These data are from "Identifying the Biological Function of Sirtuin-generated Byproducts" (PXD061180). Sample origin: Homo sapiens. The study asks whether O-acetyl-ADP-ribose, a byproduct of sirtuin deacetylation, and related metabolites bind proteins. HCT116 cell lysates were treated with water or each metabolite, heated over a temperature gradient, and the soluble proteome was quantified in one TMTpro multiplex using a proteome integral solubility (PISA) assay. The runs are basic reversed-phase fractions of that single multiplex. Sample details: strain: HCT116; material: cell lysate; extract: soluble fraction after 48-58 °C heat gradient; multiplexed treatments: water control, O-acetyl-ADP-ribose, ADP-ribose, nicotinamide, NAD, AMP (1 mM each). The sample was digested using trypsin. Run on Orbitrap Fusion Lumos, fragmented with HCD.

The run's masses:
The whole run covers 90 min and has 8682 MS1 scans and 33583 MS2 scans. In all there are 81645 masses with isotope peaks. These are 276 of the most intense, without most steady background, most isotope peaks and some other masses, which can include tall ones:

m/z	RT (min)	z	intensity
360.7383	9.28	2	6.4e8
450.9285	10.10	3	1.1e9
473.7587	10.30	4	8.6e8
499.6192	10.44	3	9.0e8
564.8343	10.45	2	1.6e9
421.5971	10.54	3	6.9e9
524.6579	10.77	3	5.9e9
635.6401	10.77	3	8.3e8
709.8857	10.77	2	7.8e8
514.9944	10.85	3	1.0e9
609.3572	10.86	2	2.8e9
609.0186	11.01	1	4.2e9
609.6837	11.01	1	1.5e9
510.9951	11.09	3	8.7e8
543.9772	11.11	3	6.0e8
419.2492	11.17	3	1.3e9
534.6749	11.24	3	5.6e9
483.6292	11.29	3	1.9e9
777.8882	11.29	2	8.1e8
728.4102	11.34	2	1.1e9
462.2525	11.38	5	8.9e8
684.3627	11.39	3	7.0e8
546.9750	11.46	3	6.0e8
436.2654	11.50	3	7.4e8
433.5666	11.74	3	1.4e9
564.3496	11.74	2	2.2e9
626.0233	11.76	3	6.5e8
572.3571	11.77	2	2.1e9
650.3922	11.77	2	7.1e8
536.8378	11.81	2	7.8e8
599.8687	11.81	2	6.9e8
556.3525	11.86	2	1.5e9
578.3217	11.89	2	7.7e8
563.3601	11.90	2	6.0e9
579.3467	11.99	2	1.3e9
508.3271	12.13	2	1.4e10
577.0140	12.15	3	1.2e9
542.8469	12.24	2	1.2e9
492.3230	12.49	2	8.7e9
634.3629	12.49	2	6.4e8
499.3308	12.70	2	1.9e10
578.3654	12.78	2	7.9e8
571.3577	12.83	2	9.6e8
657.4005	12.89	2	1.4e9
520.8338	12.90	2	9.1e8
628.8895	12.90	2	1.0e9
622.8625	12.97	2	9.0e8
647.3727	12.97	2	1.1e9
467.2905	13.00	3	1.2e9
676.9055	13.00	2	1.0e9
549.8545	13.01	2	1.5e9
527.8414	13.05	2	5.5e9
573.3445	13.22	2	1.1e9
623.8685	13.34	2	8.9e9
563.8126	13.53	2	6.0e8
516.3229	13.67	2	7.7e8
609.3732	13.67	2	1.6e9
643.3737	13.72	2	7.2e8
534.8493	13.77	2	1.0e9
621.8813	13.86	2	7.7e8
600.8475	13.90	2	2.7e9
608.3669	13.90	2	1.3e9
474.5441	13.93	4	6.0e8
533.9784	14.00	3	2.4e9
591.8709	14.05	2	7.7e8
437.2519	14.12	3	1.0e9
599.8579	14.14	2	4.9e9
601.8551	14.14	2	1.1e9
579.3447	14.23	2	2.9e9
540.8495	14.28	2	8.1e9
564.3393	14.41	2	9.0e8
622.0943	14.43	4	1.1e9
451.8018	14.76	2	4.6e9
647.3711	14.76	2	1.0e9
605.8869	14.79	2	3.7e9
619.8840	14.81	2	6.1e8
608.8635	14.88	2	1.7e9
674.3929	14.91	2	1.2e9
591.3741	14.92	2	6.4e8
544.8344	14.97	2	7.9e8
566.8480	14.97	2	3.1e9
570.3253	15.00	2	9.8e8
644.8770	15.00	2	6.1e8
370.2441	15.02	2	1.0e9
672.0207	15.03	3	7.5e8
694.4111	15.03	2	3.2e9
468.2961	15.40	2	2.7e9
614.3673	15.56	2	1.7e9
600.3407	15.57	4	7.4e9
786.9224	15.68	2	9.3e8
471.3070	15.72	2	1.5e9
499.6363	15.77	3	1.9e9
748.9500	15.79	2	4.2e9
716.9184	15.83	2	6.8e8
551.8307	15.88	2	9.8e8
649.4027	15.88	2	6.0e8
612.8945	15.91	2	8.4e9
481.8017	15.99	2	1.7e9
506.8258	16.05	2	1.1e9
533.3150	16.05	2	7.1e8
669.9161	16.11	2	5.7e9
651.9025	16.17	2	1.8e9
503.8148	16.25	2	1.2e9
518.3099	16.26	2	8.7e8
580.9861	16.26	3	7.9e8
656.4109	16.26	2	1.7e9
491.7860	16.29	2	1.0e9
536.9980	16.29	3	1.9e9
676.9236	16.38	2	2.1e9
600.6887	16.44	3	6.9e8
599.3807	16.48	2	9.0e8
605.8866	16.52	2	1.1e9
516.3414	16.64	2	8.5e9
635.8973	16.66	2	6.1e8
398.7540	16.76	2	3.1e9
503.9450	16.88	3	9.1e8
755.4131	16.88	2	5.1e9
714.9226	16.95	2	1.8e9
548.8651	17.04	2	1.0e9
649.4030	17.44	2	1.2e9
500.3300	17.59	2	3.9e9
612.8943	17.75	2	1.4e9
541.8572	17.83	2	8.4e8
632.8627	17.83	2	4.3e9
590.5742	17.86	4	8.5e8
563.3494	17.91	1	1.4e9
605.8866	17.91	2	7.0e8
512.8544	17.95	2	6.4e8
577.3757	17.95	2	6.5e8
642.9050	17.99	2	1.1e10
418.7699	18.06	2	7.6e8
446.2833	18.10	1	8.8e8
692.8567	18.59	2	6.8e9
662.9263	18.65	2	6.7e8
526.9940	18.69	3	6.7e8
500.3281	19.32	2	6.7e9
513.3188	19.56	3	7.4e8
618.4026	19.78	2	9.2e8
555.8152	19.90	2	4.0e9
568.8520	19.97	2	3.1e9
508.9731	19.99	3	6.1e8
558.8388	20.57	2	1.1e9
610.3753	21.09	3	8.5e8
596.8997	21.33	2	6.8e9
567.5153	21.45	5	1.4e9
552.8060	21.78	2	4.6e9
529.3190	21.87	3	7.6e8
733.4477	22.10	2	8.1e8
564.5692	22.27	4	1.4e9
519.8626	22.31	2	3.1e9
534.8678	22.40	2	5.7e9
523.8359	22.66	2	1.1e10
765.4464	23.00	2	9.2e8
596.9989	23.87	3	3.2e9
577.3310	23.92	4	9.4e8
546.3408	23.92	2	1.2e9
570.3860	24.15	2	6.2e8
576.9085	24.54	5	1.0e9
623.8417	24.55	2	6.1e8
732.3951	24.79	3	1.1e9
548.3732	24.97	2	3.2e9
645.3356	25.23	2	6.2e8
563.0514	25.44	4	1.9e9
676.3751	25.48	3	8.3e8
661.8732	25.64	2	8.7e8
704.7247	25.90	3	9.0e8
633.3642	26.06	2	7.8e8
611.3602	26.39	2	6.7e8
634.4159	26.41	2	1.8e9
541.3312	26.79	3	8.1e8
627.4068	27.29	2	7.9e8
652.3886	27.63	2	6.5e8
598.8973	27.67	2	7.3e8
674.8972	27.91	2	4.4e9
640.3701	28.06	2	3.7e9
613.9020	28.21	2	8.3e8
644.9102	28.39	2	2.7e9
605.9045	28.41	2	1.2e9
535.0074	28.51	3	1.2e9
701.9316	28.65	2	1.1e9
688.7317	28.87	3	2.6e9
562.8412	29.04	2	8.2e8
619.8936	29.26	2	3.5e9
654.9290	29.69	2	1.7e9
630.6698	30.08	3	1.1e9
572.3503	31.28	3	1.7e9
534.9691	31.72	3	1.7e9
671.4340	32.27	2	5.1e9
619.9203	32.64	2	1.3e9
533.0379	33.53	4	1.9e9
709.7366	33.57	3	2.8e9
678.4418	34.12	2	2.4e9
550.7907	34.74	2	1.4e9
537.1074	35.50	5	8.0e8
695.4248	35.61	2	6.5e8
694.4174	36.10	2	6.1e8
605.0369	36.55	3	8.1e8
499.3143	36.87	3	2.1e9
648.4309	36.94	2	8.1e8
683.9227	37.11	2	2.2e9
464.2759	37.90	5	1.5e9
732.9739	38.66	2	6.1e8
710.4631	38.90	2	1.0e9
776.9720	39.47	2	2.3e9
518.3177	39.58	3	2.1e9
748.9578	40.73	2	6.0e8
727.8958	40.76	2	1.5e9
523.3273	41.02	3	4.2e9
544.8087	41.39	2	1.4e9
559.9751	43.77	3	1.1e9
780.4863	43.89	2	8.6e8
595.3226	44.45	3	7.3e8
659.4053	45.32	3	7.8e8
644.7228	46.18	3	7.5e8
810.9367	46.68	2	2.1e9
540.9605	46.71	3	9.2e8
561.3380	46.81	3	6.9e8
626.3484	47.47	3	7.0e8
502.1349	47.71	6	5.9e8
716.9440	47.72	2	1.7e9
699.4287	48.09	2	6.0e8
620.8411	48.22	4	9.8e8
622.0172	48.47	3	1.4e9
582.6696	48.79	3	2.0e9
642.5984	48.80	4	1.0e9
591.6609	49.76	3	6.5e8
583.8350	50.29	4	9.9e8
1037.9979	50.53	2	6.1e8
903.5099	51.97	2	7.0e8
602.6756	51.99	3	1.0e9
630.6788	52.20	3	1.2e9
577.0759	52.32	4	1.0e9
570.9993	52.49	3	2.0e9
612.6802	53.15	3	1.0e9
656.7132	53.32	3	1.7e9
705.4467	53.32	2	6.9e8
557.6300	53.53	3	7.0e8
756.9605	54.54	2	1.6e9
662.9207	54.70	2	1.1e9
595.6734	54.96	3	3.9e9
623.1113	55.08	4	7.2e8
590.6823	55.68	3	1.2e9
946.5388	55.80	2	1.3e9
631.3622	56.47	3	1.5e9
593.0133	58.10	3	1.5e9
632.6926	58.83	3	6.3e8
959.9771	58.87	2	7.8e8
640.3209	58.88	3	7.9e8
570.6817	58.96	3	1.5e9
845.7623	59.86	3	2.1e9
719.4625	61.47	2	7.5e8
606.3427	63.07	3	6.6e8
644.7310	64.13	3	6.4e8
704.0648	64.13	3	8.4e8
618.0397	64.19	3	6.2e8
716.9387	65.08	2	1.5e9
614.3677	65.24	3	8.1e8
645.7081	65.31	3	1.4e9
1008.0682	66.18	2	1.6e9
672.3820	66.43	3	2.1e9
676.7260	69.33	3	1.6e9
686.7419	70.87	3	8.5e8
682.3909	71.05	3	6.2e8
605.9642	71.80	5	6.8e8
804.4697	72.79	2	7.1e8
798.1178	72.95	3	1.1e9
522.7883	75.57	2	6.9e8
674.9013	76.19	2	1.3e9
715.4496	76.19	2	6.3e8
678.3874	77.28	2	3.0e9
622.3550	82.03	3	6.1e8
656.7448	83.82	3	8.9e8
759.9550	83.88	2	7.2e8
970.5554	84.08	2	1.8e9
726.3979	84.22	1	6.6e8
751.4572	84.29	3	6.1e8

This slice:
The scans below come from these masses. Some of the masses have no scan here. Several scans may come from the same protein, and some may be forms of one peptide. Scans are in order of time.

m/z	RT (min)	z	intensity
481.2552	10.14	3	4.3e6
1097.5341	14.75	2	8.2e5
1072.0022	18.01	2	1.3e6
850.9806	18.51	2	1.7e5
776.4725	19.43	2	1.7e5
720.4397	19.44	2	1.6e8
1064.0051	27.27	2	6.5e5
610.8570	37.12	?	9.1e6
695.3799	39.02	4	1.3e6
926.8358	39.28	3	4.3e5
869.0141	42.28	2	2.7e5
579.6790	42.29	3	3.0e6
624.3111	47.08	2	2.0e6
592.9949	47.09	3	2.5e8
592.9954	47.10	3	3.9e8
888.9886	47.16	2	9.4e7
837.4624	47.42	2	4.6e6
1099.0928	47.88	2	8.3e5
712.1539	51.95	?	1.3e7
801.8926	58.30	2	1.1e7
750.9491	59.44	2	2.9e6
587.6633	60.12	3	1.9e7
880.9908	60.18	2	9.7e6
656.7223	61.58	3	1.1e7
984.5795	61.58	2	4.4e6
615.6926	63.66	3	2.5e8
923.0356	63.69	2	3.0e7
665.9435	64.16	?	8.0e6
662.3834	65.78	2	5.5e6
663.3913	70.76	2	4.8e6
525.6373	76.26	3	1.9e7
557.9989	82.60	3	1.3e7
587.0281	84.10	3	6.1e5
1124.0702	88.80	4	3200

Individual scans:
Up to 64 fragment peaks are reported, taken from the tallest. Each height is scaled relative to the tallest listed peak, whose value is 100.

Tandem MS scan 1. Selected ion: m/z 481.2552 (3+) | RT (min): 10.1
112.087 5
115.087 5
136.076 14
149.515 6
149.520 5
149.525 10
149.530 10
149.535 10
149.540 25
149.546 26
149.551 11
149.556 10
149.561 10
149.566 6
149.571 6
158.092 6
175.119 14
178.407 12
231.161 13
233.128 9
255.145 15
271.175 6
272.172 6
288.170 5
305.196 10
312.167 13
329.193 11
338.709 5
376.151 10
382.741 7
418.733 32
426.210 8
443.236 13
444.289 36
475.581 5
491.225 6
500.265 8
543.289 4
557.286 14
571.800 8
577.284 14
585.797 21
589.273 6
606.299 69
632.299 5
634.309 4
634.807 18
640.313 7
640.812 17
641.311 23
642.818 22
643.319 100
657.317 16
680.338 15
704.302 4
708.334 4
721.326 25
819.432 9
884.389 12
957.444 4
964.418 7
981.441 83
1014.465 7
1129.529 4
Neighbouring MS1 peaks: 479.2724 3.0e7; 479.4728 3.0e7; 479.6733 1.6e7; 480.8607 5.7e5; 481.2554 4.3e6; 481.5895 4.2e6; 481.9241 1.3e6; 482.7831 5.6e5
Call: (+304.21)-RPYDYNGPR [very strong]
Fragment annotation: [(112.087, "imm(R-NH3)"), (136.076, "imm(Y)"), (158.092, "y1-NH3"), (175.119, "y1"), (231.161, "b1^2"), (255.145, "y2-NH3"), (271.175, "b2-NH3^2"), (272.172, "y2"), (312.167, "y3-NH3"), (329.193, "y3"), (376.151, "int(PYD)"), (418.733, "b4^2"), (426.210, "y4-NH3"), (443.236, "y4"), (475.581, "prec-NH3^3"), (491.225, "y8^2"), (500.265, "b5^2"), (557.286, "b6^2"), (577.284, "b7-NH3^2"), (585.797, "b7^2"), (589.273, "y5-NH3"), (606.299, "y5"), (704.302, "y6-NH3"), (721.326, "y6"), (819.432, "b4-NH3"), (884.389, "y7"), (964.418, "y8-NH3"), (981.441, "y8")]

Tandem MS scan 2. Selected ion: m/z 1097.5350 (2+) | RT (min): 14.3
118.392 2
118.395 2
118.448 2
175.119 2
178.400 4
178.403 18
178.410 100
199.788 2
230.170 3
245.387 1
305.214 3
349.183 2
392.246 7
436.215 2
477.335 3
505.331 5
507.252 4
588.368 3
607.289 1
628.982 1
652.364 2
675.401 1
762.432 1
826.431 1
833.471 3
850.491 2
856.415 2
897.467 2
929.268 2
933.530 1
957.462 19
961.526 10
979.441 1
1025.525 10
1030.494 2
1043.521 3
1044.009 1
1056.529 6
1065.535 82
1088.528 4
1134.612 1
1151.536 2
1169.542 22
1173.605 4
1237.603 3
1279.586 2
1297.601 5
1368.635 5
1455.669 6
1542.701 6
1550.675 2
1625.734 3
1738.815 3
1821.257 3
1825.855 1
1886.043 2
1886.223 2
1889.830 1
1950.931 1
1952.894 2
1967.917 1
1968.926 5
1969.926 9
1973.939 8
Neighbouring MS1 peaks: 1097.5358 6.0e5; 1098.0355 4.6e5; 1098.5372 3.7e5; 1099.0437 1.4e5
Call: (+304.21)-SLM(+15.99)SSAQPDTSYVASSSR [very strong]
Fragment annotation: [(175.119, "y1"), (305.214, "tag ion"), (349.183, "y3"), (392.246, "b1"), (436.215, "y4"), (477.335, "a2"), (505.331, "b2"), (507.252, "y5"), (588.368, "b3-CH4SO"), (652.364, "b3"), (675.401, "b4-CH4SO"), (762.432, "b5-CH4SO"), (826.431, "b5"), (833.471, "b6-CH4SO"), (856.415, "y8"), (897.467, "b6"), (957.462, "y9"), (961.526, "b7-CH4SO"), (1025.525, "b7"), (1065.535, "prec-CH4SO^2"), (1088.528, "prec-H2O^2"), (1151.536, "y11-H2O"), (1169.542, "y11"), (1173.605, "b9-CH4SO"), (1237.603, "b9"), (1279.586, "y12-H2O"), (1297.601, "y12"), (1368.635, "y13"), (1455.669, "y14"), (1542.701, "y15"), (1625.734, "y16-CH4SO"), (1738.815, "y17-CH4SO")]

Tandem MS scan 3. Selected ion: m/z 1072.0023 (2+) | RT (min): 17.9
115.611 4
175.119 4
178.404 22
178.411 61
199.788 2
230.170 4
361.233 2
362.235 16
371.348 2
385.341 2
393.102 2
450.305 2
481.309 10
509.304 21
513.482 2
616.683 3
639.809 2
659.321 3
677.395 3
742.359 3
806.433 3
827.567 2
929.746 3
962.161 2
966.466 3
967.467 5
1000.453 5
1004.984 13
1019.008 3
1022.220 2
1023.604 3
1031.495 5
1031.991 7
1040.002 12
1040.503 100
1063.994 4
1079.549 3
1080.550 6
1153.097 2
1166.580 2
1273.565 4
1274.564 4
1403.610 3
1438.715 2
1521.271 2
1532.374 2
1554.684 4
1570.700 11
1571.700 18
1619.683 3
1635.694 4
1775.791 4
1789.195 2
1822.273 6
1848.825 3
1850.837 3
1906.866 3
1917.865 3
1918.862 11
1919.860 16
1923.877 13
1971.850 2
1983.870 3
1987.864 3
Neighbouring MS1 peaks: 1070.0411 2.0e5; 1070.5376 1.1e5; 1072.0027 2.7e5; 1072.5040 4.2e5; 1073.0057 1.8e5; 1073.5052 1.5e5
Call: (+304.21)-GFPAEC(+57.02)ISGNM(+15.99)NQNQR [strong]
Fragment annotation: [(175.119, "y1"), (362.235, "b1"), (481.309, "a2"), (509.304, "b2"), (659.321, "y5"), (677.395, "b4"), (742.359, "y6-CH4SO"), (806.433, "b5"), (966.466, "b6"), (1000.453, "y9-CH4SO"), (1040.002, "prec-CH4SO^2"), (1079.549, "b7"), (1166.580, "b8"), (1273.565, "y11-CH4SO"), (1274.564, "y11-CH4SO+i"), (1570.700, "y14-CH4SO"), (1571.700, "y14-CH4SO+i")]

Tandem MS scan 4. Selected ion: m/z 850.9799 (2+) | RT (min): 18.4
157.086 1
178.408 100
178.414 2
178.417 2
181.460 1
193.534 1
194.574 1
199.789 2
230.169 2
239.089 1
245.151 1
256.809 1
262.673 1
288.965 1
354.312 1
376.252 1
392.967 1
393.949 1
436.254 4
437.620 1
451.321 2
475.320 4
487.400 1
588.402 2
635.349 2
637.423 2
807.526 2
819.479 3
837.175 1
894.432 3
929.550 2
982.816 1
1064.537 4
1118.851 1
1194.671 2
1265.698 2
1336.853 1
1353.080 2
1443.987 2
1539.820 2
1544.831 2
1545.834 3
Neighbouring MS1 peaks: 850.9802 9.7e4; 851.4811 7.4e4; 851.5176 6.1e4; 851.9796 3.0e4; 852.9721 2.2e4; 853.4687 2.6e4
Call: (+304.21)-MAQSGDAVSVK(+304.21) [strong]
Fragment annotation: [(436.254, "b1"), (451.321, "y1"), (635.349, "b3"), (637.423, "y3"), (807.526, "y5"), (894.432, "b6"), (1064.537, "b8"), (1194.671, "y9"), (1265.698, "y10")]

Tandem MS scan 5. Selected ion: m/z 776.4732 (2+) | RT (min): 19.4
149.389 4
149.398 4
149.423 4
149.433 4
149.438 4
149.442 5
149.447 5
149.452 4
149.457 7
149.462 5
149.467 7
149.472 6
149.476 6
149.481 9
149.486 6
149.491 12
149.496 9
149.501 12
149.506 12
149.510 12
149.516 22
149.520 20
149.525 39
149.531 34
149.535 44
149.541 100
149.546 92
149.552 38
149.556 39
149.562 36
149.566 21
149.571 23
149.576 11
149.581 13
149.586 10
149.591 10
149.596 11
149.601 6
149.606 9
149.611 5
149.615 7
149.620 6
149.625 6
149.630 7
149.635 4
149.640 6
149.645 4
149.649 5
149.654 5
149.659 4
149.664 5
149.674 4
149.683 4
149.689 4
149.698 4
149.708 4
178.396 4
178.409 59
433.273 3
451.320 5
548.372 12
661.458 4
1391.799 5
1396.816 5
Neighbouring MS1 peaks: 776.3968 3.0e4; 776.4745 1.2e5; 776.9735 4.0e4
Call: (+304.21)-QQIALQDK(+304.21) [weak]
Fragment annotation: [(433.273, "b1"), (451.320, "y1")]

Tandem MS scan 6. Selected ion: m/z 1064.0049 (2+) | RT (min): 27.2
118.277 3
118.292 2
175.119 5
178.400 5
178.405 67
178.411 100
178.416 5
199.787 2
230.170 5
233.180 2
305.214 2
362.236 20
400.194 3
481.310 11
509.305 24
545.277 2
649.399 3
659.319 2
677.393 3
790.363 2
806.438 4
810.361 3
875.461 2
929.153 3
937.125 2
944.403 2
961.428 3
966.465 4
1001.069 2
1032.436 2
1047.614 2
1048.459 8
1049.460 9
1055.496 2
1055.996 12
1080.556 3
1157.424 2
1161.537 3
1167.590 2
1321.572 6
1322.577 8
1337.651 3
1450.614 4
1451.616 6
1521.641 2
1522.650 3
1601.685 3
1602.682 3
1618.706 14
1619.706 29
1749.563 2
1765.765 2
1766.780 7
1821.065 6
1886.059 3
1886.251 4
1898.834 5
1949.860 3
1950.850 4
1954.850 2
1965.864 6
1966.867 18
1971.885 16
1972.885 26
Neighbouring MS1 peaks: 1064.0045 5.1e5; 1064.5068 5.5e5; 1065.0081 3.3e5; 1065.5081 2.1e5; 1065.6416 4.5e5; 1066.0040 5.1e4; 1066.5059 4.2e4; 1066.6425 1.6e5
Compared with scan 3, the neutral mass is about 15.99 Da lighter. The peaks in common include that scan's b1, b2, b4, b5, b6, y1 and y5.
Call: (+304.21)-GFPAEC(+57.02)ISGNMNQNQR [very strong]
Fragment annotation: [(175.119, "y1"), (305.214, "tag ion"), (362.236, "b1"), (400.194, "y3-NH3"), (481.310, "a2"), (509.305, "b2"), (545.277, "y4"), (649.399, "a4"), (659.319, "y5"), (677.393, "b4"), (790.363, "y6"), (806.438, "b5"), (944.403, "y8-NH3"), (961.428, "y8"), (966.465, "b6"), (1048.459, "y9"), (1049.460, "y9+i"), (1055.496, "prec-NH3^2"), (1161.537, "y10"), (1321.572, "y11"), (1322.577, "y11+i"), (1337.651, "b10"), (1450.614, "y12"), (1451.616, "y12+i"), (1521.641, "y13"), (1522.650, "y13+i"), (1601.685, "y14-NH3"), (1602.682, "y14-NH3+i"), (1618.706, "y14"), (1765.765, "y15")]

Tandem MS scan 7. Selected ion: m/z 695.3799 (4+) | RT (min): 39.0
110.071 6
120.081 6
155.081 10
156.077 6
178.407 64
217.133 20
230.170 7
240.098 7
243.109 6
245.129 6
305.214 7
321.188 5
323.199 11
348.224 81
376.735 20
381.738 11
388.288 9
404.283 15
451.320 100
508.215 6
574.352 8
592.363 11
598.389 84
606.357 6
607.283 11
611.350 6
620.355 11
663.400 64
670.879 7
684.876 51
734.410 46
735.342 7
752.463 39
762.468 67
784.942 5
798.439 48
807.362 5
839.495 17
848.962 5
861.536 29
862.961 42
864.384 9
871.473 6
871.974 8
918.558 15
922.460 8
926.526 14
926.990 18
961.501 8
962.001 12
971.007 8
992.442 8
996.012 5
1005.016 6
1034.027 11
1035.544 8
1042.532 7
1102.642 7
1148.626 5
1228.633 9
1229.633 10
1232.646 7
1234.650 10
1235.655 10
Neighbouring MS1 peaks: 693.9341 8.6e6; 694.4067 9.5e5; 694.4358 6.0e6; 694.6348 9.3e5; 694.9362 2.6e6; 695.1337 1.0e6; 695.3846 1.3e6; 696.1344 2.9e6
Call: (+304.21)-VTSAVVGPSHEVQEQSSGPFK(+304.21) [very strong]
Fragment annotation: [(110.071, "imm(H)"), (120.081, "imm(F)"), (155.081, "int(GP)"), (217.133, "int(PF-CO)"), (245.129, "int(PF)"), (305.214, "tag ion"), (348.224, "y3^2"), (376.735, "y4^2"), (404.283, "b1"), (451.320, "y1"), (574.352, "b3-H2O"), (592.363, "b3"), (598.389, "y2"), (611.350, "b10-H2O^2"), (620.355, "b10^2"), (663.400, "b4"), (684.876, "b11^2"), (734.410, "b12^2"), (752.463, "y4"), (762.468, "b5"), (798.439, "b13^2"), (839.495, "y5"), (861.536, "b6"), (862.961, "b14^2"), (918.558, "b7"), (922.460, "y14-NH3^2"), (926.526, "y6"), (926.990, "b15^2"), (961.501, "b16-H2O^2"), (962.001, "b16-NH3^2"), (1005.016, "b17-H2O^2"), (1034.027, "b18-NH3^2"), (1042.532, "b18^2"), (1102.642, "b9")]

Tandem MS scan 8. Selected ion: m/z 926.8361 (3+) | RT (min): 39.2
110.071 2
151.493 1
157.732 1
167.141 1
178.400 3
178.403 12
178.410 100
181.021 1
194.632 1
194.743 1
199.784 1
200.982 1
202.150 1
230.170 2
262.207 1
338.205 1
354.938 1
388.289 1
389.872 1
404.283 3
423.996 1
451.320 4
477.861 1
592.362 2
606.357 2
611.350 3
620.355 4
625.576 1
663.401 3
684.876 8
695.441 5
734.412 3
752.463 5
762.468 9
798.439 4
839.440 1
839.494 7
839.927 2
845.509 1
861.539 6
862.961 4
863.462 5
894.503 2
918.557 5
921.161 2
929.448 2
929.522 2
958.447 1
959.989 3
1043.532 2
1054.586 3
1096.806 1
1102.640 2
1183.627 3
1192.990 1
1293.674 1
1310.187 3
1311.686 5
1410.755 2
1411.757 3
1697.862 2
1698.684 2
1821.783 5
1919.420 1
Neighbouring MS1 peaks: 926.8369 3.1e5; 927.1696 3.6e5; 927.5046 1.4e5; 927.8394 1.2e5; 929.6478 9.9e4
The same neutral mass as scan 7, at another charge and at about the same time. Shared peaks include scan 7's b10^2, b11^2, b12^2, b13^2, b14^2, y1, y4 and y5.
Call: (+304.21)-VTSAVVGPSHEVQEQSSGPFK(+304.21) [very strong]
Fragment annotation: [(110.071, "imm(H)"), (404.283, "b1"), (451.320, "y1"), (592.362, "b3"), (611.350, "b10-H2O^2"), (620.355, "b10^2"), (663.401, "b4"), (684.876, "b11^2"), (695.441, "y3"), (734.412, "b12^2"), (752.463, "y4"), (762.468, "b5"), (798.439, "b13^2"), (839.494, "y5"), (861.539, "b6"), (862.961, "b14^2"), (863.462, "b14^2+i"), (918.557, "b7"), (921.161, "prec-NH3^3"), (1054.586, "y7"), (1102.640, "b9"), (1183.627, "y8"), (1293.674, "y9-H2O"), (1311.686, "y9"), (1410.755, "y10"), (1411.757, "y10+i")]

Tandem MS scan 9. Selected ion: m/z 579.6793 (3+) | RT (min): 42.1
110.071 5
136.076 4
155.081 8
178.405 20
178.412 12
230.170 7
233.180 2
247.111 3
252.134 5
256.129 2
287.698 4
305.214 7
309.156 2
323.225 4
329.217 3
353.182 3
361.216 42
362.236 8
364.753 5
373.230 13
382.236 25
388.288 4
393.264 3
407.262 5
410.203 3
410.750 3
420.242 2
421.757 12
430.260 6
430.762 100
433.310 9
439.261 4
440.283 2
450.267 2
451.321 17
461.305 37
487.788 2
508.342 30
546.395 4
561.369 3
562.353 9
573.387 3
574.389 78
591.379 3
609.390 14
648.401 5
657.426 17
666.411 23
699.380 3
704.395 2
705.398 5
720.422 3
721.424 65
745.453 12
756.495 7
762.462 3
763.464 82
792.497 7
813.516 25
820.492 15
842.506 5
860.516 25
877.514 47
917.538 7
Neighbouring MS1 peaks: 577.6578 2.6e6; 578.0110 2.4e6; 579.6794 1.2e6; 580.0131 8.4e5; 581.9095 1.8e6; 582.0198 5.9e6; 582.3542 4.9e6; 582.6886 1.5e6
Call: (+304.21)-GVLM(+15.99)VGPPGTGK(+304.21) [very strong]
Fragment annotation: [(155.081, "int(GP)"), (247.111, "int(M(+15.99)V)"), (252.134, "int(GPP)"), (256.129, "int(PGT)"), (305.214, "tag ion"), (309.156, "int(GPPG)"), (353.182, "int(PPGT)"), (362.236, "b1"), (373.230, "y5-H2O^2"), (382.236, "y5^2"), (410.203, "int(PPGTG)"), (421.757, "y6-H2O^2"), (430.762, "y6^2"), (433.310, "a2"), (450.267, "y7-H2O^2"), (451.321, "y1"), (461.305, "b2"), (508.342, "y2"), (546.395, "a3"), (574.389, "b3"), (591.379, "y3-H2O"), (609.390, "y3"), (648.401, "y4-H2O"), (657.426, "b4-CH4SO"), (666.411, "y4"), (721.424, "b4"), (745.453, "y5-H2O"), (756.495, "b5-CH4SO"), (763.464, "y5"), (792.497, "a5"), (813.516, "b6-CH4SO"), (820.492, "b5"), (842.506, "y6-H2O"), (860.516, "y6"), (877.514, "b6"), (917.538, "y7")]

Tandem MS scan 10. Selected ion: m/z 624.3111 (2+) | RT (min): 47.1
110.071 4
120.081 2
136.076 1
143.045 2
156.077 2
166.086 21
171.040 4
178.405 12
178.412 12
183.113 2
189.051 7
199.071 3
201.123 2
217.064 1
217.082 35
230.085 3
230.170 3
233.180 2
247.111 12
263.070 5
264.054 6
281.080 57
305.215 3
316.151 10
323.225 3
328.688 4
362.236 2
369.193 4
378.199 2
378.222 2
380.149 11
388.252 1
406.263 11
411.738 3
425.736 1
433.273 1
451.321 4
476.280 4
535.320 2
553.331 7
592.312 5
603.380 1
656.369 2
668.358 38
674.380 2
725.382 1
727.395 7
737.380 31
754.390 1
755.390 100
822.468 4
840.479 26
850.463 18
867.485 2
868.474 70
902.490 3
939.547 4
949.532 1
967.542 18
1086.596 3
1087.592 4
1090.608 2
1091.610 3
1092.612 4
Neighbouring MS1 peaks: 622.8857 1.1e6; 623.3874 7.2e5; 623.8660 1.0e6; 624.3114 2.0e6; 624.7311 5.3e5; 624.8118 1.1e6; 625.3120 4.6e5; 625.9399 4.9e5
Call: (+304.21)-TFDSIVM(+15.99)D [very strong]
Fragment annotation: [(120.081, "imm(F)"), (183.113, "int(SI-H2O)"), (201.123, "int(SI)"), (217.082, "y2-CH4SO"), (247.111, "int(VM(+15.99))"), (263.070, "y2-H2O"), (281.080, "y2"), (305.215, "tag ion"), (316.151, "y3-CH4SO"), (380.149, "y3"), (406.263, "b1"), (535.320, "b2-H2O"), (553.331, "b2"), (592.312, "prec-CH4SO^2"), (668.358, "b3"), (727.395, "a4"), (737.380, "b4-H2O"), (755.390, "b4"), (840.479, "a5"), (850.463, "b5-H2O"), (868.474, "b5"), (939.547, "a6"), (949.532, "b6-H2O"), (967.542, "b6")]

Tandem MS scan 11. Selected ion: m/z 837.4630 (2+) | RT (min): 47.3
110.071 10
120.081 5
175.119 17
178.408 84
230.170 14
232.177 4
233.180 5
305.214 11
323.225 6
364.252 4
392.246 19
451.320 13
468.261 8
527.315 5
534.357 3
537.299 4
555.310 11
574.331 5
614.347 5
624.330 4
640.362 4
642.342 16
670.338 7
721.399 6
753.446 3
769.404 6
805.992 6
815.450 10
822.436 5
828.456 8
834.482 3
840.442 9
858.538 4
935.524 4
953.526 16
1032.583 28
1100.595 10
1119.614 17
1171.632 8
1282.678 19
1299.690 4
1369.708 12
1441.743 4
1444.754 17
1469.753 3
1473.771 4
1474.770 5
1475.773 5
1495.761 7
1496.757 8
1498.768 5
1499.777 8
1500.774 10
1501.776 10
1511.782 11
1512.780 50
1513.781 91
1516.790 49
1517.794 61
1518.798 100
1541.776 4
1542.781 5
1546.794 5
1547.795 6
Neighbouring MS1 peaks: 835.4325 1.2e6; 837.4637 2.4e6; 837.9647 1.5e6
Call: (+304.21)-SYSPTLFAQTVR [very strong]
Fragment annotation: [(120.081, "imm(F)"), (175.119, "y1"), (305.214, "tag ion"), (364.252, "a1"), (392.246, "b1"), (527.315, "a2"), (537.299, "b2-H2O"), (555.310, "b2"), (574.331, "y5"), (614.347, "a3"), (624.330, "b3-H2O"), (642.342, "b3"), (721.399, "y6"), (822.436, "b5-H2O"), (828.456, "prec-H2O^2"), (834.482, "y7"), (840.442, "b5"), (935.524, "y8"), (953.526, "b6"), (1032.583, "y9"), (1100.595, "b7"), (1119.614, "y10"), (1171.632, "b8"), (1282.678, "y11"), (1299.690, "b9")]

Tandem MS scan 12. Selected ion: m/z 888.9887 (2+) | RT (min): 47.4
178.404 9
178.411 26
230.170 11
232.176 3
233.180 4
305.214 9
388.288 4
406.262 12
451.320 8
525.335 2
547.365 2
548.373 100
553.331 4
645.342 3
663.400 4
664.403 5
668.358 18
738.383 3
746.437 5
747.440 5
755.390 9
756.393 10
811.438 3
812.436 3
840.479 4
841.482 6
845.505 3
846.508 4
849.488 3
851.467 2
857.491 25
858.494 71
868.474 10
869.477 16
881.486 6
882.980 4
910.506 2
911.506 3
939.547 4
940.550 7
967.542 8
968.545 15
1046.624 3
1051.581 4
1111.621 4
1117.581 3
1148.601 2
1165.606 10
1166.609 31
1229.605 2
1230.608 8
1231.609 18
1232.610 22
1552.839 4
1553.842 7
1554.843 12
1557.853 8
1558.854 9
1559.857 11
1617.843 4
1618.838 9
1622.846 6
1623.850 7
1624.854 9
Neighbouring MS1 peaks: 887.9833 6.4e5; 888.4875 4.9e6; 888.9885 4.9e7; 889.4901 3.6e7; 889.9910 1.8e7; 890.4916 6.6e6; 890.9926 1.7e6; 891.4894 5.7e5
Against scan 10, this peptide measures about 529.36 Da heavier. The peaks in common include scan 10's b1, b2, b3, b4, b5 and b6.
Call: (+304.21)-TFDSIVM(+15.99)DPK(+304.21) [very strong]
Fragment annotation: [(305.214, "tag ion"), (406.262, "b1"), (451.320, "y1"), (525.335, "a2"), (548.373, "y2"), (553.331, "b2"), (663.400, "y3"), (668.358, "b3"), (746.437, "y4-CH4SO"), (755.390, "b4"), (840.479, "a5"), (845.505, "y5-CH4SO"), (868.474, "b5"), (939.547, "a6"), (967.542, "b6"), (1165.606, "b8-CH4SO"), (1229.605, "b8")]

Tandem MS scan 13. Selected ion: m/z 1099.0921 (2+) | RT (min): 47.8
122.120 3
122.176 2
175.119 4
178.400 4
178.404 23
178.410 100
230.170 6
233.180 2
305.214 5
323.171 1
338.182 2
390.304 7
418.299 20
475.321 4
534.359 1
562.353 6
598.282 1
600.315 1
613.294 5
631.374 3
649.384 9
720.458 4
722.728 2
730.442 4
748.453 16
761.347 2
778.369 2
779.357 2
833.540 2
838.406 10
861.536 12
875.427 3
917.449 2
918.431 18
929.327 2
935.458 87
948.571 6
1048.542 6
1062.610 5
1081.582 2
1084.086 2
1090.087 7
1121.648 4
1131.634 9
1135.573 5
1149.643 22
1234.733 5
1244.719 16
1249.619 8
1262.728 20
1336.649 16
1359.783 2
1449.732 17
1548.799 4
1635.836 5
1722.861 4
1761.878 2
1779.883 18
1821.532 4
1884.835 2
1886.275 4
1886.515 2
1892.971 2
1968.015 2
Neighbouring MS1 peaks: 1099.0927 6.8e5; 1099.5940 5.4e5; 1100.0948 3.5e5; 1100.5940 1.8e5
Call: (+304.21)-LGSSVLSNSIPPQSSTYR [very strong]
Fragment annotation: [(175.119, "y1"), (305.214, "tag ion"), (323.171, "int(PPQ)"), (338.182, "y2"), (390.304, "a1"), (418.299, "b1"), (475.321, "b2"), (534.359, "a3"), (562.353, "b3"), (598.282, "int(PPQSST)"), (613.294, "y5"), (631.374, "b4-H2O"), (649.384, "b4"), (720.458, "a5"), (730.442, "b5-H2O"), (748.453, "b5"), (833.540, "a6"), (838.406, "y7"), (861.536, "b6"), (917.449, "y8-H2O"), (918.431, "y8-NH3"), (935.458, "y8"), (948.571, "b7"), (1048.542, "y9"), (1062.610, "b8"), (1090.087, "prec-H2O^2"), (1121.648, "a9"), (1131.634, "b9-H2O"), (1135.573, "y10"), (1149.643, "b9"), (1234.733, "a10"), (1244.719, "b10-H2O"), (1249.619, "y11"), (1262.728, "b10"), (1336.649, "y12"), (1359.783, "b11"), (1449.732, "y13"), (1548.799, "y14"), (1635.836, "y15"), (1722.861, "y16"), (1761.878, "y17-H2O"), (1779.883, "y17")]

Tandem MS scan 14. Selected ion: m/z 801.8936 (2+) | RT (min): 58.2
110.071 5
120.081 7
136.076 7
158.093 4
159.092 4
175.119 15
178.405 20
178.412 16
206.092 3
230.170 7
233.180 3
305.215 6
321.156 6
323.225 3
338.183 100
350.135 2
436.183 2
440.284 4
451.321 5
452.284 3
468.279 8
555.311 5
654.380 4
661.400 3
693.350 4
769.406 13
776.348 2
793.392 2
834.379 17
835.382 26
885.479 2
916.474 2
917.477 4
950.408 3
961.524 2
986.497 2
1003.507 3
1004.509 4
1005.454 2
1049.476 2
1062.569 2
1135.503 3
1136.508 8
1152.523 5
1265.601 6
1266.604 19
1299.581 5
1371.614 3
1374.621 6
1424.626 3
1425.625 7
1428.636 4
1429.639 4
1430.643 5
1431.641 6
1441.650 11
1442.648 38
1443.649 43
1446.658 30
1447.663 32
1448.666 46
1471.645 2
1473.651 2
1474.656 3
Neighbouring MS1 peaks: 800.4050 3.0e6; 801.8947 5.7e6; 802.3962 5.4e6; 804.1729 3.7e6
Call: (+304.21)-YSVDFSFDYR [very strong]
Fragment annotation: [(120.081, "imm(F)"), (136.076, "imm(Y)"), (158.093, "y1-NH3"), (175.119, "y1"), (305.215, "tag ion"), (321.156, "y2-NH3"), (338.183, "y2"), (350.135, "int(DFS)"), (436.183, "y3-NH3"), (440.284, "a1"), (468.279, "b1"), (555.311, "b2"), (654.380, "b3"), (769.406, "b4"), (834.379, "y6"), (916.474, "b5"), (1003.507, "b6"), (1135.503, "y9"), (1265.601, "b8")]

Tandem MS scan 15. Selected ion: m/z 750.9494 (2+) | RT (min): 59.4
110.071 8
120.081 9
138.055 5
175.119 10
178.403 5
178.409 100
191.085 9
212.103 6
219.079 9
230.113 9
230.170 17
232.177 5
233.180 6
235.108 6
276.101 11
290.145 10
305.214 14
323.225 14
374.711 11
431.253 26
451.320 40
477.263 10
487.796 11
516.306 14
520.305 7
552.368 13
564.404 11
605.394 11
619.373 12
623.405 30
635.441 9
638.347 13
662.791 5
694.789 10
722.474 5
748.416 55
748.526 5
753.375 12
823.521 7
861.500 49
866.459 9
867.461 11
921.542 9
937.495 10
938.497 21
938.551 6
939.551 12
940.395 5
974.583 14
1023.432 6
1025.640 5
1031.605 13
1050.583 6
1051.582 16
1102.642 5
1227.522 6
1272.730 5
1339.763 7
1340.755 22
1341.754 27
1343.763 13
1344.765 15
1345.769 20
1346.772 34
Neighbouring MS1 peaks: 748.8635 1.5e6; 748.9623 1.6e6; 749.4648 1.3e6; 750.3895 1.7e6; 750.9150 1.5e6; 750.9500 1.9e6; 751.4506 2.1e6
Call: (+304.21)-GDFELALK(+304.21) [strong]
Fragment annotation: [(120.081, "imm(F)"), (305.214, "tag ion"), (451.320, "y1"), (477.263, "b2"), (564.404, "y2"), (635.441, "y3"), (748.526, "y4"), (753.375, "b4"), (866.459, "b5"), (937.495, "b6"), (1050.583, "b7")]

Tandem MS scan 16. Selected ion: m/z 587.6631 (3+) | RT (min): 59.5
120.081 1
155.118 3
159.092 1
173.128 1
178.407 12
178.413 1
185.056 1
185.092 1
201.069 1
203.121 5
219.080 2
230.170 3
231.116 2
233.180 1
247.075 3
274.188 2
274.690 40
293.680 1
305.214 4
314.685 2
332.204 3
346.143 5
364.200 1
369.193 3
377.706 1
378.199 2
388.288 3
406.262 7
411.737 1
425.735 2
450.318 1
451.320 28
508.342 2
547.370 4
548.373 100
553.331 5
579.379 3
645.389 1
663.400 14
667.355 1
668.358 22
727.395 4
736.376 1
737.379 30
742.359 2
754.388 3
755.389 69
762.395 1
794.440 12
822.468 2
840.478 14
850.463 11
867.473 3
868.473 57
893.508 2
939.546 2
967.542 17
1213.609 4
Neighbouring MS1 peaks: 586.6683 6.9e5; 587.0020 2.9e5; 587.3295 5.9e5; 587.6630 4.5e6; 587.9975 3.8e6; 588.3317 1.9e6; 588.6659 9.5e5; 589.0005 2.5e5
Against scan 12, the neutral mass is about 16.00 Da lighter. The peaks in common include that scan's b2, b3, b4, b5, b6, y1, y2 and y3. Moved by the same mass: scan 12's b8 to 1213.609.
Call: (+304.21)-TFDSIVMDPK(+304.21) [very strong]
Fragment annotation: [(120.081, "imm(F)"), (203.121, "int(VM-CO)"), (219.080, "int(MD-CO)"), (231.116, "int(VM)"), (247.075, "int(MD)"), (274.690, "y2^2"), (305.214, "tag ion"), (332.204, "y3^2"), (346.143, "int(VMD)"), (406.262, "b1"), (451.320, "y1"), (548.373, "y2"), (553.331, "b2"), (645.389, "y3-H2O"), (663.400, "y3"), (668.358, "b3"), (727.395, "a4"), (737.379, "b4-H2O"), (755.389, "b4"), (794.440, "y4"), (840.478, "a5"), (850.463, "b5-H2O"), (868.473, "b5"), (893.508, "y5"), (939.546, "a6"), (967.542, "b6"), (1213.609, "b8")]

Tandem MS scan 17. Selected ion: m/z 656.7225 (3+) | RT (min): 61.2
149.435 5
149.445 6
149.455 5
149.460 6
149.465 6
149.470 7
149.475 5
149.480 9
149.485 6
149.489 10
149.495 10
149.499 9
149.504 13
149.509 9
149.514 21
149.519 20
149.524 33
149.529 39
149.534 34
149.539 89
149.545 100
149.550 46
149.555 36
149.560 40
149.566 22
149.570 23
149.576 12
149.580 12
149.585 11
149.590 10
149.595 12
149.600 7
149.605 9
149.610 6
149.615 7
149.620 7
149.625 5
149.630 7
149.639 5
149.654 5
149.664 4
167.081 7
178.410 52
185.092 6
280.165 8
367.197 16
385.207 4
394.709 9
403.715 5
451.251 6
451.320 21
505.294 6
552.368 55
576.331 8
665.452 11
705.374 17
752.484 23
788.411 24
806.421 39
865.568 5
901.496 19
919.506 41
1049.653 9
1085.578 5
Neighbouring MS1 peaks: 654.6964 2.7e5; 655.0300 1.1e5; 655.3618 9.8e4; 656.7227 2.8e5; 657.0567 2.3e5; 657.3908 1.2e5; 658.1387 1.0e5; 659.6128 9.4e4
Call: (+304.21)-AEAETLPSLSITK(+304.21) [very strong]
Fragment annotation: [(385.207, "int(PSLS)"), (451.320, "y1"), (505.294, "b2"), (552.368, "y2"), (576.331, "b3"), (665.452, "y3"), (705.374, "b4"), (752.484, "y4"), (788.411, "b5-H2O"), (806.421, "b5"), (865.568, "y5"), (901.496, "b6-H2O"), (919.506, "b6"), (1049.653, "y7"), (1085.578, "b8-H2O")]

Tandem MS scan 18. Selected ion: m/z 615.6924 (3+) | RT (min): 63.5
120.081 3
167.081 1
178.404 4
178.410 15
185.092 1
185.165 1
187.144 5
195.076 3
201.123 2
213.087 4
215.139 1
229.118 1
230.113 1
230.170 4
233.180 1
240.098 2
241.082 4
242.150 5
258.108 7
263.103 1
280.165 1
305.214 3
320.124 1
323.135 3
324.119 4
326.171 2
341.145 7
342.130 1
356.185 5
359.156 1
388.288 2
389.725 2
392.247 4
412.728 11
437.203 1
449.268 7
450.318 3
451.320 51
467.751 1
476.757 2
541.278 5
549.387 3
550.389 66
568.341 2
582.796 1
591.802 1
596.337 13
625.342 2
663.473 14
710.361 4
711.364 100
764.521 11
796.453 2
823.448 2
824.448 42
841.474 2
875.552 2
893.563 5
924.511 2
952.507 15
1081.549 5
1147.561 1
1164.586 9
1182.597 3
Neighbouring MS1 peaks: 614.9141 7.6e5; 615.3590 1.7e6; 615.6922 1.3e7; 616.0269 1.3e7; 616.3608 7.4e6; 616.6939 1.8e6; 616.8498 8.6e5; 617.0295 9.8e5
Call: (+304.21)-SGFDLQETLVK(+304.21) [very strong]
Fragment annotation: [(120.081, "imm(F)"), (187.144, "int(TL-CO)"), (201.123, "int(DL-CO)"), (215.139, "int(TL)"), (229.118, "int(DL)"), (230.113, "int(QE-CO)"), (240.098, "int(QE-H2O)"), (242.150, "int(LQ)"), (258.108, "int(QE)"), (263.103, "int(FD)"), (305.214, "tag ion"), (320.124, "int(GFD)"), (341.145, "int(QET-H2O)"), (359.156, "int(QET)"), (392.247, "b1"), (449.268, "b2"), (451.320, "y1"), (550.389, "y2"), (568.341, "a3"), (596.337, "b3"), (663.473, "y3"), (711.364, "b4"), (764.521, "y4"), (796.453, "a5"), (824.448, "b5"), (875.552, "y5-H2O"), (893.563, "y5"), (924.511, "a6"), (952.507, "b6"), (1081.549, "b7"), (1164.586, "b8-H2O"), (1182.597, "b8")]

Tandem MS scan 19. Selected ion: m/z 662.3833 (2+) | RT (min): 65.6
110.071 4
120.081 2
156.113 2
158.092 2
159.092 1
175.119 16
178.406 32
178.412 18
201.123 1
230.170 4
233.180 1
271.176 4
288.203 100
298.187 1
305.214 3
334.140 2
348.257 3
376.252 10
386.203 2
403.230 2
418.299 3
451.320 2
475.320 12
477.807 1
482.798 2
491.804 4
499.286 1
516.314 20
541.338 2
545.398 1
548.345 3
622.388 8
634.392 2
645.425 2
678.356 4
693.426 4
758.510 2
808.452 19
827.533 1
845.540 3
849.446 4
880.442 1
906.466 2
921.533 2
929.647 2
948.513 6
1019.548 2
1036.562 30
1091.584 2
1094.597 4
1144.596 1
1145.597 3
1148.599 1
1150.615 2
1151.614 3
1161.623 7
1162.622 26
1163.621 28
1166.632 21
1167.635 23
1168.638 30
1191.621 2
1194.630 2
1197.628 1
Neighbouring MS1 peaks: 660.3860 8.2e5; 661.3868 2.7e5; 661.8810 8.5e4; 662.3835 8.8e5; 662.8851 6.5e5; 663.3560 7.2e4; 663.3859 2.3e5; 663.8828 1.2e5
Call: (+304.21)-AVFADLDLR [very strong]
Fragment annotation: [(120.081, "imm(F)"), (158.092, "y1-NH3"), (175.119, "y1"), (271.176, "y2-NH3"), (288.203, "y2"), (305.214, "tag ion"), (334.140, "int(FAD)"), (348.257, "a1"), (376.252, "b1"), (386.203, "y3-NH3"), (403.230, "y3"), (475.320, "b2"), (499.286, "y4-NH3"), (516.314, "y4"), (622.388, "b3"), (693.426, "b4"), (808.452, "b5"), (849.446, "y7"), (921.533, "b6"), (948.513, "y8"), (1036.562, "b7")]

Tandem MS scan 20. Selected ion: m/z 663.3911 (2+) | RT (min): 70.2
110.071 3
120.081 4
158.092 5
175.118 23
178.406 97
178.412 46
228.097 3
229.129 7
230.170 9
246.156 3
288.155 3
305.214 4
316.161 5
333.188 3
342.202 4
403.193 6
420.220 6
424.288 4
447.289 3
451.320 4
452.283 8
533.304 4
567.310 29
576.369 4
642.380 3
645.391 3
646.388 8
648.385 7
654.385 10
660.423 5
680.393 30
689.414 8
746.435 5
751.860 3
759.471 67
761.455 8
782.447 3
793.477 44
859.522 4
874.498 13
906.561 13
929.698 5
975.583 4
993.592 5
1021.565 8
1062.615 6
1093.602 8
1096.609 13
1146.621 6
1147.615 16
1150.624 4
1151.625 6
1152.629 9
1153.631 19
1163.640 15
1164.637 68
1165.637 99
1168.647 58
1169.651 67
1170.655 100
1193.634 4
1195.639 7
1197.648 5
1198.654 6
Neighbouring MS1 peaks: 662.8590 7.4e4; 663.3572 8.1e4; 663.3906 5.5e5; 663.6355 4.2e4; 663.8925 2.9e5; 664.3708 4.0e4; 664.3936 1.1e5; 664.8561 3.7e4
Call: (+304.21)-FDLLISSAR [very strong]
Fragment annotation: [(120.081, "imm(F)"), (158.092, "y1-NH3"), (175.118, "y1"), (229.129, "y2-NH3"), (246.156, "y2"), (288.155, "int(ISS)"), (305.214, "tag ion"), (316.161, "y3-NH3"), (333.188, "y3"), (342.202, "int(DLL)"), (403.193, "y4-NH3"), (420.220, "y4"), (424.288, "a1"), (452.283, "b1"), (533.304, "y5"), (567.310, "b2"), (646.388, "y6"), (654.385, "prec-H2O^2"), (680.393, "b3"), (759.471, "y7"), (793.477, "b4"), (874.498, "y8"), (906.561, "b5"), (975.583, "b6-H2O"), (993.592, "b6"), (1062.615, "b7-H2O")]

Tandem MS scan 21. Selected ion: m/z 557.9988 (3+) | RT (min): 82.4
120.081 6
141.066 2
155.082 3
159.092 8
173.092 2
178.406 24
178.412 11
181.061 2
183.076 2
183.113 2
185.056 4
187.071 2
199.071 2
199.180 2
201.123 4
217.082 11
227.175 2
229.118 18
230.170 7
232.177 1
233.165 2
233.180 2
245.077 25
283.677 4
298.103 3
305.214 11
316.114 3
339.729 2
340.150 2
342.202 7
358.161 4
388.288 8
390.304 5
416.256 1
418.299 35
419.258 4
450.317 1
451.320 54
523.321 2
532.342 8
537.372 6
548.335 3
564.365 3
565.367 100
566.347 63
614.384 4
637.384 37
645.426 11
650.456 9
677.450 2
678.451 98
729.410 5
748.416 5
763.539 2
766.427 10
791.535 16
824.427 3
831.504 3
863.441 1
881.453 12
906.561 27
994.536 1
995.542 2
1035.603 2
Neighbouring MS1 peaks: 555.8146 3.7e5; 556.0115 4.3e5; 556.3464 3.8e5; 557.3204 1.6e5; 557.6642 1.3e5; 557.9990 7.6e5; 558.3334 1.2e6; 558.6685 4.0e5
Call: (+304.21)-LFILDEADK(+304.21) [very strong]
Fragment annotation: [(120.081, "imm(F)"), (187.071, "int(AD)"), (199.180, "int(IL-CO)"), (201.123, "int(LD-CO)"), (217.082, "int(DE-CO)"), (227.175, "int(IL)"), (229.118, "int(LD)"), (245.077, "int(DE)"), (283.677, "y2^2"), (298.103, "int(DEA-H2O)"), (305.214, "tag ion"), (316.114, "int(DEA)"), (340.150, "int(LDE-H2O)"), (342.202, "int(ILD)"), (358.161, "int(LDE)"), (390.304, "a1"), (418.299, "b1"), (451.320, "y1"), (537.372, "a2"), (548.335, "y2-H2O"), (565.367, "b2"), (566.347, "y2"), (637.384, "y3"), (650.456, "a3"), (678.451, "b3"), (748.416, "y4-H2O"), (763.539, "a4"), (766.427, "y4"), (791.535, "b4"), (863.441, "y5-H2O"), (881.453, "y5"), (906.561, "b5"), (994.536, "y6"), (995.542, "y6+i"), (1035.603, "b6")]

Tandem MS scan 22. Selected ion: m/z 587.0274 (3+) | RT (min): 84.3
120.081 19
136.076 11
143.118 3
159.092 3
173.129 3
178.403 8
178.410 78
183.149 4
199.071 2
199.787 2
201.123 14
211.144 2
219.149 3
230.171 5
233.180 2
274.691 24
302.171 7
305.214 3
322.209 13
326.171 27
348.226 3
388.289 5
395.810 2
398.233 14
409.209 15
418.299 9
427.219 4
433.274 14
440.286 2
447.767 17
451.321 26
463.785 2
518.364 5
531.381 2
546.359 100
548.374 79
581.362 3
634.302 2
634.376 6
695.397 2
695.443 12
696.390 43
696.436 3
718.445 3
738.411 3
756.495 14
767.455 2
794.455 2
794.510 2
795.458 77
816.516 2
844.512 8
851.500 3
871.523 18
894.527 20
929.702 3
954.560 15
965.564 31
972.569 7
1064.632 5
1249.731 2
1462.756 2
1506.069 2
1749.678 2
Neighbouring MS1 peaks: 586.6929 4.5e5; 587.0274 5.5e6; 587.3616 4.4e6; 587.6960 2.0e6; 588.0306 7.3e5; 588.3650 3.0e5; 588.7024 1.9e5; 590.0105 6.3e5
Call: (+304.21)-LYDVVAVFPK(+304.21) [very strong]
Fragment annotation: [(120.081, "imm(F)"), (136.076, "imm(Y)"), (274.691, "y2^2"), (305.214, "tag ion"), (348.226, "y3^2"), (418.299, "b1"), (433.274, "y5^2"), (451.321, "y1"), (548.374, "y2"), (581.362, "b2"), (695.443, "y3"), (696.390, "b3"), (794.510, "y4"), (795.458, "b4"), (894.527, "b5"), (965.564, "b6"), (1064.632, "b7")]

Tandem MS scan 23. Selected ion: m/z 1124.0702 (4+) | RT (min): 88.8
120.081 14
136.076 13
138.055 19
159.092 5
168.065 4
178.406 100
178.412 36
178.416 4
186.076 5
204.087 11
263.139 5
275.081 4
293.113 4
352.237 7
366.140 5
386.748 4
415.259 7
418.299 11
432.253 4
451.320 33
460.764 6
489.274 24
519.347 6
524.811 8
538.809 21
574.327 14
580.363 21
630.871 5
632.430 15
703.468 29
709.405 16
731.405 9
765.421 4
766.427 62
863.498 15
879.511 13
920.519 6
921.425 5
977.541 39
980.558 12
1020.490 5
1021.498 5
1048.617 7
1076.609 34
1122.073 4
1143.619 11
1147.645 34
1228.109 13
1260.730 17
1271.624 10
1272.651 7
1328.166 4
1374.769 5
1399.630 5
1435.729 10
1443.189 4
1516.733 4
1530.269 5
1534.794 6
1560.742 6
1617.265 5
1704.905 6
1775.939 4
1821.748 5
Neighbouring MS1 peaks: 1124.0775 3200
Call: (+304.21)-LTLAC(+57.02)GGVALNSFDDLSPDC(+57.02)LGHAGLVYEYTLGEEK(+304.21) [very strong]
Fragment annotation: [(120.081, "imm(F)"), (136.076, "imm(Y)"), (263.139, "int(VY)"), (275.081, "int(C(+57.02)GG)"), (293.113, "int(YE)"), (418.299, "b1"), (451.320, "y1"), (519.347, "b2"), (580.363, "y2"), (632.430, "b3"), (703.468, "b4"), (709.405, "y3"), (766.427, "y4"), (863.498, "b5"), (879.511, "y5"), (920.519, "b6"), (977.541, "b7"), (980.558, "y6"), (1048.617, "a8"), (1076.609, "b8"), (1122.073, "y17^2"), (1143.619, "y7"), (1147.645, "b9"), (1228.109, "y19^2"), (1260.730, "b10"), (1271.624, "y20^2"), (1328.166, "y21^2"), (1374.769, "b11"), (1435.729, "y9"), (1443.189, "y23^2"), (1516.733, "y24^2"), (1534.794, "y10"), (1617.265, "y26^2"), (1704.905, "y12"), (1775.939, "y13")]

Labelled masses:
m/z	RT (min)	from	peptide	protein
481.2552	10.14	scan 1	(+304.21)-RPYDYNGPR	PDIA4
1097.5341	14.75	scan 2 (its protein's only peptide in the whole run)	(+304.21)-SLM(+15.99)SSAQPDTSYVASSSR	WRAP53 (rests on one peptide)
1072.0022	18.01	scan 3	(+304.21)-GFPAEC(+57.02)ISGNM(+15.99)NQNQR	DDX20
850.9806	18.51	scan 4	(+304.21)-MAQSGDAVSVK(+304.21)	QSER1
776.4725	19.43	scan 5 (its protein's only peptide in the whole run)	(+304.21)-QQIALQDK(+304.21) (only a guess)	UVRAG, if the peptide is right (rests on one peptide)
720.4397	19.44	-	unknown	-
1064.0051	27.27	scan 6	(+304.21)-GFPAEC(+57.02)ISGNMNQNQR	DDX20
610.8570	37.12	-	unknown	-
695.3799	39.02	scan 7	(+304.21)-VTSAVVGPSHEVQEQSSGPFK(+304.21)	QSER1
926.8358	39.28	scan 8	(+304.21)-VTSAVVGPSHEVQEQSSGPFK(+304.21)	QSER1
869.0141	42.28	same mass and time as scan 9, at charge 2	(+304.21)-GVLM(+15.99)VGPPGTGK(+304.21)	KATNAL1 (or a close relative)
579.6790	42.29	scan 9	(+304.21)-GVLM(+15.99)VGPPGTGK(+304.21)	KATNAL1 (or a close relative)
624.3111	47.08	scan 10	(+304.21)-TFDSIVM(+15.99)D	PDIA4
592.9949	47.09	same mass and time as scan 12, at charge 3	(+304.21)-TFDSIVM(+15.99)DPK(+304.21)	PDIA4
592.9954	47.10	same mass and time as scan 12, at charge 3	(+304.21)-TFDSIVM(+15.99)DPK(+304.21)	PDIA4
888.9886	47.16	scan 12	(+304.21)-TFDSIVM(+15.99)DPK(+304.21)	PDIA4
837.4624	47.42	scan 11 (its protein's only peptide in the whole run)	(+304.21)-SYSPTLFAQTVR	UBE4A (rests on one peptide)
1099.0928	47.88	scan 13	(+304.21)-LGSSVLSNSIPPQSSTYR	QSER1
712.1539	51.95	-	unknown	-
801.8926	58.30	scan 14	(+304.21)-YSVDFSFDYR	PDIA4
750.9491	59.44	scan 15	(+304.21)-GDFELALK(+304.21)	KATNAL1
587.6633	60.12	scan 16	(+304.21)-TFDSIVMDPK(+304.21)	PDIA4
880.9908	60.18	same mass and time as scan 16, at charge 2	(+304.21)-TFDSIVMDPK(+304.21)	PDIA4
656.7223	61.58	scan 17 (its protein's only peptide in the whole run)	(+304.21)-AEAETLPSLSITK(+304.21)	PAPSS2 (rests on one peptide)
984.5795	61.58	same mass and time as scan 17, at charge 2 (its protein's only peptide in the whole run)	(+304.21)-AEAETLPSLSITK(+304.21)	PAPSS2 (rests on one peptide)
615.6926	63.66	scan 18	(+304.21)-SGFDLQETLVK(+304.21)	CCT6A
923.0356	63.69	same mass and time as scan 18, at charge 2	(+304.21)-SGFDLQETLVK(+304.21)	CCT6A
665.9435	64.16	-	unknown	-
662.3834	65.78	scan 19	(+304.21)-AVFADLDLR	RPP30
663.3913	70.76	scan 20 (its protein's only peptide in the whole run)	(+304.21)-FDLLISSAR	GMEB1 (rests on one peptide)
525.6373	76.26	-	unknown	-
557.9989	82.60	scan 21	(+304.21)-LFILDEADK(+304.21)	DDX20
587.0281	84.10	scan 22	(+304.21)-LYDVVAVFPK(+304.21)	RPP30
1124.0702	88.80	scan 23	(+304.21)-LTLAC(+57.02)GGVALNSFDDLSPDC(+57.02)LGHAGLVYEYTLGEEK(+304.21)	CCT6A

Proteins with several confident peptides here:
- Scans 1, 10, 12, 14 and 16: 4 peptides of Protein disulfide-isomerase A4 (PDIA4, P13667). These scans cover residues 262-270, 419-428 and 534-543 of its 645 residues.
- Scans 3, 6 and 21: 2 peptides of Probable ATP-dependent RNA helicase DDX20 (DDX20, Q9UHI6). These scans cover residues 207-215 and 333-348 of its 824 residues.
- Scans 4, 7, 8 and 13: 3 peptides of Glutamine and serine-rich protein 1 (QSER1, Q2KHR3). These scans cover residues 118-135, 958-978 and 1048-1058 of its 1735 residues.
- Scans 9 and 15: 2 peptides of Katanin p60 ATPase-containing subunit A-like 1 (KATNAL1, Q9BW62). These scans cover residues 243-254 and 459-466 of its 490 residues. 1 of the peptides could also come from a close relative.
- Scans 18 and 23: 2 peptides of T-complex protein 1 subunit zeta (CCT6A, P40227). These scans cover residues 324-359 and 455-465 of its 531 residues.
- Scans 19 and 22: 2 peptides of Ribonuclease P protein subunit p30 (RPP30, P78346). These scans cover residues 2-10 and 99-108 of its 268 residues.